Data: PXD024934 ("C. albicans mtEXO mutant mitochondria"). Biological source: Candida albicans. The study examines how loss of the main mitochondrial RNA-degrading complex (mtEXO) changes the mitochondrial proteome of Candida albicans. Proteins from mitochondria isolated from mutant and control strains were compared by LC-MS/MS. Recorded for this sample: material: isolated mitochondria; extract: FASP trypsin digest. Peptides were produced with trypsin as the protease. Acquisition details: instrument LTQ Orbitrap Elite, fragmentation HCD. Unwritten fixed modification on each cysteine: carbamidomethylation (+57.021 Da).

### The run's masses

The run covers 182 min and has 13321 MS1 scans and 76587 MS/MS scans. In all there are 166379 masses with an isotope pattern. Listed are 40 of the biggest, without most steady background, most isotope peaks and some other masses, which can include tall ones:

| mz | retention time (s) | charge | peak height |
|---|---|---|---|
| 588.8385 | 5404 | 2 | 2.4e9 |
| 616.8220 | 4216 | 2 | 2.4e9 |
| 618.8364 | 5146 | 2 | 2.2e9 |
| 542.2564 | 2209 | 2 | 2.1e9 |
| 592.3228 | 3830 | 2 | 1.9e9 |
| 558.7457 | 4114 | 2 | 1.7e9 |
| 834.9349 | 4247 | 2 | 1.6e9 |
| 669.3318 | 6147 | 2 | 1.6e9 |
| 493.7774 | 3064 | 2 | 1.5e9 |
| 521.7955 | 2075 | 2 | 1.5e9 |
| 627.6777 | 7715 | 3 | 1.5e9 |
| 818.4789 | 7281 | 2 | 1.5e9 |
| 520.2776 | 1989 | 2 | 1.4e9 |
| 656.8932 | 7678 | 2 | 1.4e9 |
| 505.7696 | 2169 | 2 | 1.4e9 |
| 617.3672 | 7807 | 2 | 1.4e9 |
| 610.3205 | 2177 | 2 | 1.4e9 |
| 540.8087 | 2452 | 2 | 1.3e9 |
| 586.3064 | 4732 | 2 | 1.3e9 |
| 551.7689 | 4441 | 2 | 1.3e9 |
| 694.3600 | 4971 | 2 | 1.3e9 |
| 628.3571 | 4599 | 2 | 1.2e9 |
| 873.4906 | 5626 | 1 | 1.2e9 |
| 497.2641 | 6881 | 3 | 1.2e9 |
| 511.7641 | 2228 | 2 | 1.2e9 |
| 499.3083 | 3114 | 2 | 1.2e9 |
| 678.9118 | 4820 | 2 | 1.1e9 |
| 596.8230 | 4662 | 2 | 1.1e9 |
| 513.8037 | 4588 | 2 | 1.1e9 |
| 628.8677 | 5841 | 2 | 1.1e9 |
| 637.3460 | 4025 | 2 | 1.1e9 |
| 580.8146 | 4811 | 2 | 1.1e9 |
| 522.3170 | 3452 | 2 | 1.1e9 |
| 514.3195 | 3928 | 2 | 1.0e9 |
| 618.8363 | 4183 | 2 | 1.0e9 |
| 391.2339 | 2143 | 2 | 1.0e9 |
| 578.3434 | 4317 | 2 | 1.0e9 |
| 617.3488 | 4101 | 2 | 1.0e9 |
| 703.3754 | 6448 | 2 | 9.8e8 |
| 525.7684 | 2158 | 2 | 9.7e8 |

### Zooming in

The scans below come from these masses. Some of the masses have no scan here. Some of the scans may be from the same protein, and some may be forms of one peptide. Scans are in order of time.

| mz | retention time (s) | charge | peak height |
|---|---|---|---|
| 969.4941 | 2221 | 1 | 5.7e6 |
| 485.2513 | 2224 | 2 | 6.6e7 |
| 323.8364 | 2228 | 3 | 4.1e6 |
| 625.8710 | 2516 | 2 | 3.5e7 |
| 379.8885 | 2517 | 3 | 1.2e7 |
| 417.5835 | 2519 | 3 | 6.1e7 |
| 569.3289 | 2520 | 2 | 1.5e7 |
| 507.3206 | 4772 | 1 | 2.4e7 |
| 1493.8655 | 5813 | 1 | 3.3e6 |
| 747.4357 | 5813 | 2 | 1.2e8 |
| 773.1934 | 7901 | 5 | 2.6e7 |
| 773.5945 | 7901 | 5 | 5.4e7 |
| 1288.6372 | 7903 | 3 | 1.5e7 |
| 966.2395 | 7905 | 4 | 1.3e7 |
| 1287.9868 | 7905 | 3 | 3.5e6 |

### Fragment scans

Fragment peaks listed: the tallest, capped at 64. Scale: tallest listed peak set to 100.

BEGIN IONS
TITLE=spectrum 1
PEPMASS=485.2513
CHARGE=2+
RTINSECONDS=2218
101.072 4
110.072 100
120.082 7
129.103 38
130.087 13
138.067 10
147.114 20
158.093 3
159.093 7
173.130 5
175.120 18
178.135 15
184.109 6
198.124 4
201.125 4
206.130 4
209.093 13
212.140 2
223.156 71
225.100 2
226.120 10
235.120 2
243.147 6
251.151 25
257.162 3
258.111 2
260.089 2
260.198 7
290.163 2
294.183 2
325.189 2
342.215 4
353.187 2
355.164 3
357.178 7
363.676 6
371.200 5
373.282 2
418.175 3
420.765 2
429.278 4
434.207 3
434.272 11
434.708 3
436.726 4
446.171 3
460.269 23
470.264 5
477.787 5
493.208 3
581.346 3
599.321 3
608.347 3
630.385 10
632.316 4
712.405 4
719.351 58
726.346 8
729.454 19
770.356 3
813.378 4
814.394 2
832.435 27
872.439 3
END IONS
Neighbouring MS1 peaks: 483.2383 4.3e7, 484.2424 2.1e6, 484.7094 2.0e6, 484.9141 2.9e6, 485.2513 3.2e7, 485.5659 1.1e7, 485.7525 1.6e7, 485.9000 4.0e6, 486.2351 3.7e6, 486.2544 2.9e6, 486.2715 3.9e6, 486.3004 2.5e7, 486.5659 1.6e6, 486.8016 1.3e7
Sequence: HISGDWVR
Probability: 0.99
Source protein: Mitochondrial protein import protein MAS5 (YDJ1, A0A8H6BX70)
Ion assignments:
ion	m/z
y1	175.120
y3	460.269
y5	632.316
y6	719.351
y7	832.435
b2	251.151
y1-NH3	158.093
y2-NH3	257.162
a2	223.156
int(IS-CO)	173.130
int(IS)	201.125
int(SGD)	260.089
int(SGDW)	446.171
immonium H	110.072
immonium W	159.093

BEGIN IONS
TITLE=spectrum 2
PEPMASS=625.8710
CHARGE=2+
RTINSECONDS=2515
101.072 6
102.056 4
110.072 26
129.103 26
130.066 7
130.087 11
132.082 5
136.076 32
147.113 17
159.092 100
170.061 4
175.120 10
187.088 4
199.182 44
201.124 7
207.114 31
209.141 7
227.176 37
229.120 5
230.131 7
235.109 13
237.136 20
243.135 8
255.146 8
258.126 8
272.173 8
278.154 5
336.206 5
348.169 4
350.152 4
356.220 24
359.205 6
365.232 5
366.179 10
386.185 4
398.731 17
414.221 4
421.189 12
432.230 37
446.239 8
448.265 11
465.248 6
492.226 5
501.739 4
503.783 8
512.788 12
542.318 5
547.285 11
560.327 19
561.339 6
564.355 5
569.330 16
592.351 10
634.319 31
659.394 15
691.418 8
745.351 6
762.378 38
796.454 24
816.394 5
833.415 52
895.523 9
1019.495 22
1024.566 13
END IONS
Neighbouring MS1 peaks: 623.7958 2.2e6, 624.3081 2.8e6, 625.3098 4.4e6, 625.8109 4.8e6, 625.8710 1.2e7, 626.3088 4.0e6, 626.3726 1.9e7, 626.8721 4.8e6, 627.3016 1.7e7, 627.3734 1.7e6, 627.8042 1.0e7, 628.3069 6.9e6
Sequence: ILEVHVKPGMK
Probability: 0.99
Source protein: Mitochondrial protein import protein MAS5 (YDJ1, A0A8H6BX70)
Ion assignments:
ion	m/z
y1	147.113
y2	278.154
y4	432.230
y5	560.327
y6	659.394
y7	796.454
y7 2+	398.731
y8	895.523
y8 2+	448.265
y9	1024.566
y9 2+	512.788
y10 2+	569.330
b2	227.176
b3	356.220
b5	592.351
b6	691.418
y1-H2O	129.103
y1-NH3	130.087
y4-H2O	414.221
y9-H2O 2+	503.783
a2	199.182
a5	564.355
int(VHV)	336.206
int(EVH-H2O)	348.169
int(HVK)	365.232
int(EVH)	366.179
int(EVHV)	465.248
immonium E	102.056
immonium H	110.072

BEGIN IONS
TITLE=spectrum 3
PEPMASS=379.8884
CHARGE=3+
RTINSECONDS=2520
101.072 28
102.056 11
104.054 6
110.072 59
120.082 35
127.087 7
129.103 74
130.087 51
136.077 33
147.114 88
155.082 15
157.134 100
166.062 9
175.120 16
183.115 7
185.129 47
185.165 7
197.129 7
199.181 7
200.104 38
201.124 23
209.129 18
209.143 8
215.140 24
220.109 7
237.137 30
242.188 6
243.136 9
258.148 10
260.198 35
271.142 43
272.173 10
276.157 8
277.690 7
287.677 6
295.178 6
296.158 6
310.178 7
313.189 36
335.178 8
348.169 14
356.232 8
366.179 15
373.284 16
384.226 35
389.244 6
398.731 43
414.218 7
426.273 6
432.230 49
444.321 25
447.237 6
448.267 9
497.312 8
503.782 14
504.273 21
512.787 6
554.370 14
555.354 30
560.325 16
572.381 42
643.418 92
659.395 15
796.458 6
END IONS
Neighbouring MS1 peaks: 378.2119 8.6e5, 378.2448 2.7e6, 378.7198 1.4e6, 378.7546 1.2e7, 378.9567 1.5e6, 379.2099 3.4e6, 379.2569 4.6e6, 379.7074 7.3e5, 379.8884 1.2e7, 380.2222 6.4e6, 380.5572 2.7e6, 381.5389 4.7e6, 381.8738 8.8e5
Relative to scan 2, the neutral mass is about 113.08 Da lighter. The two peak together, so the shorter may have broken off the longer in the ion source. Recurring here: scan 2's y1, y4, y5, y6, y7, y7 2+, y8 2+ and y9 2+. Moved by the same mass: scan 2's b3 to 243.136 (b2 here).
Sequence: LEVHVKPGMK
Probability: 0.99
Source protein: Mitochondrial protein import protein MAS5 (YDJ1, A0A8H6BX70)
Ion assignments:
ion	m/z
y1	147.114
y3	335.178
y4	432.230
y5	560.325
y6	659.395
y7	796.458
y7 2+	398.731
y8 2+	448.267
y9 2+	512.787
b2	243.136
y1-H2O	129.103
y1-NH3	130.087
y4-H2O	414.218
y9-H2O 2+	503.782
y9-NH3 2+	504.273
a2	215.140
int(EVH-H2O)	348.169
int(EVH)	366.179
immonium E	102.056
immonium M	104.054
immonium H	110.072

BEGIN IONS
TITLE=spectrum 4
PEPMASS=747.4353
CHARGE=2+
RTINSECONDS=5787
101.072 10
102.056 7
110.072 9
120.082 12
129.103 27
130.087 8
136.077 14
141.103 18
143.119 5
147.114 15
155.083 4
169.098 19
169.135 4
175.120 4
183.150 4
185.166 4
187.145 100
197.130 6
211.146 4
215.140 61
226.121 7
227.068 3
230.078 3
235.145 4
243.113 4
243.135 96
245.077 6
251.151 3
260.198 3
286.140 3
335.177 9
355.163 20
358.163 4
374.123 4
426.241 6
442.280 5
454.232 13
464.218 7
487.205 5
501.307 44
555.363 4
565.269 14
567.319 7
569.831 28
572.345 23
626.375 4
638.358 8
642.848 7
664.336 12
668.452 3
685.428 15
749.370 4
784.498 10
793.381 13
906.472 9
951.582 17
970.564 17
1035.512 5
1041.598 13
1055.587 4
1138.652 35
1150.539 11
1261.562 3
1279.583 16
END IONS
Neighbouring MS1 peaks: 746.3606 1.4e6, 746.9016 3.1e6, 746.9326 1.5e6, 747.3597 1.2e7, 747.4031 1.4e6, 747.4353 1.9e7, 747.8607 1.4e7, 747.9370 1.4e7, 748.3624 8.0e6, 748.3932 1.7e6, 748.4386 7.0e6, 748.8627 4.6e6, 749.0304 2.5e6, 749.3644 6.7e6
Sequence: IEIPAGEVIAPGSIK
Probability: 0.99
Source protein: Mitochondrial protein import protein MAS5 (YDJ1, A0A8H6BX70)
Ion assignments:
ion	m/z
y1	147.114
y2	260.198
y5	501.307
y6	572.345
y7	685.428
y8	784.498
y10	970.564
y11	1041.598
y12	1138.652
y12 2+	569.831
y13 2+	626.375
b2	243.135
y1-H2O	129.103
y1-NH3	130.087
a2	215.140
int(PA-CO)	141.103
int(PG)	155.083
int(PA)	169.098
int(IP-CO)	183.150
int(IP)	211.146
int(PAG)	226.121
int(GEV)	286.140
int(PAGE)	355.163
int(PAGEV)	454.232
int(PAGEVI)	567.319
immonium E	102.056
Apparently also in the isolation window: TLEDELEVTEGMK, 2+, precursor 747.36. Ions: y3 335.177, y4 464.218, y5 565.269, y6 664.336, y7 793.381, y8 906.472, y9 1035.512, y10 1150.539, y11 1279.583

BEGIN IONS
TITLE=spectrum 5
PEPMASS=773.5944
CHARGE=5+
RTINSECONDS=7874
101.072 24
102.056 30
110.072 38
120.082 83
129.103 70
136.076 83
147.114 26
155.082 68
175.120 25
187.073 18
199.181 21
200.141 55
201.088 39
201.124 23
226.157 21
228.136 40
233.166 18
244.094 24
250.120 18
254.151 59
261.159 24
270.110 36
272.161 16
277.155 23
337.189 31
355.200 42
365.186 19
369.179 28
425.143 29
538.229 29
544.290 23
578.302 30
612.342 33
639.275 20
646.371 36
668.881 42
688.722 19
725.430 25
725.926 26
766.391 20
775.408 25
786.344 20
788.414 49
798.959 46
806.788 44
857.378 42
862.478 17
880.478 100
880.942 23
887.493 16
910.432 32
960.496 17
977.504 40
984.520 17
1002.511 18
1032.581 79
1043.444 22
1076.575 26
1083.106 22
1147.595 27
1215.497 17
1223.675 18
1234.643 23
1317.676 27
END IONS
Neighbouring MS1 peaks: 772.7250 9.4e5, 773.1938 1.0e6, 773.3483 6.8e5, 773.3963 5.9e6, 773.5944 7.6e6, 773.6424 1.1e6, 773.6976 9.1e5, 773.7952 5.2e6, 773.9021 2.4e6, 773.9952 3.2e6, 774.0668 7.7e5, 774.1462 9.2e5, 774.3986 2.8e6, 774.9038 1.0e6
Sequence: DGDHITFAGEGDQTPGVTPGDVVFIISQKPHPVFQR as its M+2 isotope
Probability: 0.90
Source protein: Mitochondrial protein import protein MAS5 (YDJ1, A0A8H6BX70)
Ion assignments:
ion	m/z
y1	175.120
y5	646.371
y7	880.478
y10	1223.675
y10 2+	612.342
y11 2+	668.881
y12 2+	725.430
y13 2+	798.959
y18 2+	1032.581
y18 3+	688.722
y19 2+	1083.106
y22 3+	806.788
b4	425.143
b5	538.229
b6	639.275
b7	786.344
b8	857.378
b10	1043.444
b12	1215.497
int(GEG)	244.094
int(PGV)	254.151
int(PGD)	270.110
int(TPGV)	355.200
int(PGDV)	369.179
immonium Q	101.072
immonium E	102.056
immonium H	110.072
immonium F	120.082
y12 2+ isotope	725.926

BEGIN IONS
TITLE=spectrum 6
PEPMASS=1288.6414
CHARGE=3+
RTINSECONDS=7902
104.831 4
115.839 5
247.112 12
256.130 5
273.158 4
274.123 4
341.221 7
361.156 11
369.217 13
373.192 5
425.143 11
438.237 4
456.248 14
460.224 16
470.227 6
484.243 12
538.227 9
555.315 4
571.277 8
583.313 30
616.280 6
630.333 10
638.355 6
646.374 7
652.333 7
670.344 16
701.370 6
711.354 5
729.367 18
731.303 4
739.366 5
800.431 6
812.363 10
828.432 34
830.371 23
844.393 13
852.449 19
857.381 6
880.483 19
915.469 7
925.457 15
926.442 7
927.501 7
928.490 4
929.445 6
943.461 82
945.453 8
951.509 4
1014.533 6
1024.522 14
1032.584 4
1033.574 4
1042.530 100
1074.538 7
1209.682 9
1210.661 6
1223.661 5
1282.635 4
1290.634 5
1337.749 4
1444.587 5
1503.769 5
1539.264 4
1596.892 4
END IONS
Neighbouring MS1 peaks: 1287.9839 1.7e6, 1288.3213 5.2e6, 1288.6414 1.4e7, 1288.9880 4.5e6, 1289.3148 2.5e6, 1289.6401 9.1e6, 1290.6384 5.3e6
Sequence: DGDHITFAGEGDQ(+0.98)TPGVTPGDVVFIISQKPHPVFQR as its M+1 isotope
Probability: 0.55
Could also be: DGDHITFAGEGDQTPGVTPGDVVFIISQKPHPVFQR as its M+2 isotope (prob. 0.30)
Source protein: Mitochondrial protein import protein MAS5 (YDJ1, A0A8H6BX70)
Ion assignments for the leading candidate:
ion	m/z
y5	646.374
y7	880.483
y10	1223.661
y13	1596.892
y18 2+	1032.584
y22 2+	1209.682
y28 2+	1503.769
y29 2+	1539.264
b4	425.143
b5	538.227
b8	857.381
precursor-NH3 3+	1282.635

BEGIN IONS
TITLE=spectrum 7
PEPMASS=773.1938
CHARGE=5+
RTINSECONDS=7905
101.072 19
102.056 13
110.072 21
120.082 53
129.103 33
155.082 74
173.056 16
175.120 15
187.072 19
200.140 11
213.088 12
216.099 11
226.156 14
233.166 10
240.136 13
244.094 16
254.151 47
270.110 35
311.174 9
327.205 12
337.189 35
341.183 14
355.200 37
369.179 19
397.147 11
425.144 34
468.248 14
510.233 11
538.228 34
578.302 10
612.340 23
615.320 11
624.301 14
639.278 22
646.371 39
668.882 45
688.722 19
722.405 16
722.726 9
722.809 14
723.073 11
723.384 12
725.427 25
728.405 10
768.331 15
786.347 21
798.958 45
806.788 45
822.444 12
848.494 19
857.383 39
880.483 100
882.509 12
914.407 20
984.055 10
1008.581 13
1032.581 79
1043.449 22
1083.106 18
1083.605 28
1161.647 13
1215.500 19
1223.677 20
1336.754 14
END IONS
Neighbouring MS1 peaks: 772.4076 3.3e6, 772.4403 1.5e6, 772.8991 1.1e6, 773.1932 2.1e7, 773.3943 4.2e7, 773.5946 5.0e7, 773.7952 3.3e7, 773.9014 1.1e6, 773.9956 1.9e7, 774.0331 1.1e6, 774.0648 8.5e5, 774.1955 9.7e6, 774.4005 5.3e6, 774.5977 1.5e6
Sequence: DGDHITFAGEGDQTPGVTPGDVVFIISQKPHPVFQR
Probability: 0.99
Source protein: Mitochondrial protein import protein MAS5 (YDJ1, A0A8H6BX70)
Ion assignments:
ion	m/z
y1	175.120
y5	646.371
y7	880.483
y8	1008.581
y10	1223.677
y10 2+	612.340
y11	1336.754
y11 2+	668.882
y12 2+	725.427
y13 2+	798.958
y14 2+	848.494
y17 2+	984.055
y18 2+	1032.581
y18 3+	688.722
y19 2+	1083.106
y19 3+	722.405
y22 3+	806.788
b2	173.056
b4	425.144
b5	538.228
b6	639.278
b7	786.347
b8	857.383
b9	914.407
b10	1043.449
b12	1215.500
b14 2+	722.809
b7-H2O	768.331
a4	397.147
a5	510.233
int(PG)	155.082
int(GE)	187.072
int(SQ)	216.099
int(KP)	226.156
int(DQ)	244.094
int(PGV)	254.151
int(PGD)	270.110
int(TPGV)	355.200
int(PGDV)	369.179
int(PGDVV)	468.248
int(PGDVVF)	615.320
immonium Q	101.072
immonium E	102.056
immonium H	110.072
immonium F	120.082
y19 2+ isotope	1083.605

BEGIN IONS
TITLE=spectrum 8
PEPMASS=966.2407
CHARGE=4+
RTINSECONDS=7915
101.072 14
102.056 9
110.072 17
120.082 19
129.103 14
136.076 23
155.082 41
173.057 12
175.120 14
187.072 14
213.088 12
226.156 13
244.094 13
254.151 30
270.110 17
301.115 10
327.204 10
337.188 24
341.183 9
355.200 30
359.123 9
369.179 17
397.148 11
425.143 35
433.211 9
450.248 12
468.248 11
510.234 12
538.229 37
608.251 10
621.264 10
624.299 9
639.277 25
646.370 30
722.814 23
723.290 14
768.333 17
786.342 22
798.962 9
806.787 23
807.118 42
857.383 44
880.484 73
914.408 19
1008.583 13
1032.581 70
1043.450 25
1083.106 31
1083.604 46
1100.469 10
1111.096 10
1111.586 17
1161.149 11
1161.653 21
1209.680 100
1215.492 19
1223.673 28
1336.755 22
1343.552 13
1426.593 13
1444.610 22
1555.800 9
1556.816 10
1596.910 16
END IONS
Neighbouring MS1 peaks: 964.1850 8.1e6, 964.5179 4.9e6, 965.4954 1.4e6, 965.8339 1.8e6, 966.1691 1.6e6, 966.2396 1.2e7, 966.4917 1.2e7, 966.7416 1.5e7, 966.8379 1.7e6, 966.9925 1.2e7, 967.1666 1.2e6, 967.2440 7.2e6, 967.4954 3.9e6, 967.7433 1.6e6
Same neutral mass as scan 7, at another charge and at about the same time. Recurring here: that scan's y7, y8, y10, y11, y13 2+, y18 2+, y19 2+ and y22 3+.
Sequence: DGDHITFAGEGDQTPGVTPGDVVFIISQKPHPVFQR
Probability: 0.99
Source protein: Mitochondrial protein import protein MAS5 (YDJ1, A0A8H6BX70)
Ion assignments:
ion	m/z
y1	175.120
y3	450.248
y5	646.370
y7	880.484
y8	1008.583
y10	1223.673
y11	1336.755
y13	1596.910
y13 2+	798.962
y18 2+	1032.581
y19 2+	1083.106
y21 2+	1161.149
y22 2+	1209.680
y22 3+	806.787
b2	173.057
b4	425.143
b5	538.229
b6	639.277
b7	786.342
b8	857.383
b9	914.408
b10	1043.450
b11	1100.469
b12	1215.492
b12 2+	608.251
b13	1343.552
b14	1444.610
b14 2+	722.814
b6-H2O	621.264
b7-H2O	768.333
b14-H2O	1426.593
a4	397.148
a5	510.234
int(PG)	155.082
int(GE)	187.072
int(KP)	226.156
int(DQ)	244.094
int(PGV)	254.151
int(PGD)	270.110
int(GDQ)	301.115
int(TPGV)	355.200
int(GEGD)	359.123
int(PGDV)	369.179
int(PGDVV)	468.248
immonium Q	101.072
immonium E	102.056
immonium H	110.072
immonium F	120.082
y22 3+ isotope	807.118
y19 2+ isotope	1083.604
y21 2+ isotope	1161.653

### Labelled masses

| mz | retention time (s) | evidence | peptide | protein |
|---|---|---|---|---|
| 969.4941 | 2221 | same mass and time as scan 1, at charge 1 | HISGDWVR | YDJ1 |
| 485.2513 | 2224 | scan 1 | HISGDWVR | YDJ1 |
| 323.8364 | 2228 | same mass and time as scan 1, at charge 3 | HISGDWVR | YDJ1 |
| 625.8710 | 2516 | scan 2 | ILEVHVKPGMK | YDJ1 |
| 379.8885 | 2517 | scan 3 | LEVHVKPGMK | YDJ1 |
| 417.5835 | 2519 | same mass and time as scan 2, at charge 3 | ILEVHVKPGMK | YDJ1 |
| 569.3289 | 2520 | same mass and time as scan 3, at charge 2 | LEVHVKPGMK | YDJ1 |
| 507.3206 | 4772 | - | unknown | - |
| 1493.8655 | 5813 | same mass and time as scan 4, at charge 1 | IEIPAGEVIAPGSIK | YDJ1 |
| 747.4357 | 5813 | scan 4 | IEIPAGEVIAPGSIK | YDJ1 |
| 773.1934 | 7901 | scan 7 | DGDHITFAGEGDQTPGVTPGDVVFIISQKPHPVFQR | YDJ1 |
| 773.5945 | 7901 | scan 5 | DGDHITFAGEGDQTPGVTPGDVVFIISQKPHPVFQR as its M+2 isotope | YDJ1 |
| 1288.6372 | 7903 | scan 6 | DGDHITFAGEGDQ(+0.98)TPGVTPGDVVFIISQKPHPVFQR as its M+1 isotope (uncertain) | YDJ1 |
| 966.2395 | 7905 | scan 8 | DGDHITFAGEGDQTPGVTPGDVVFIISQKPHPVFQR | YDJ1 |
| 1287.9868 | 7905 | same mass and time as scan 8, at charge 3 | DGDHITFAGEGDQTPGVTPGDVVFIISQKPHPVFQR | YDJ1 |

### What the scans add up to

- Scans 1, 2, 3, 4, 5, 6, 7 and 8: 5 peptides of Mitochondrial protein import protein MAS5 (YDJ1, A0A8H6BX70). These scans cover residues 210-256 and 282-304 of its 393 residues.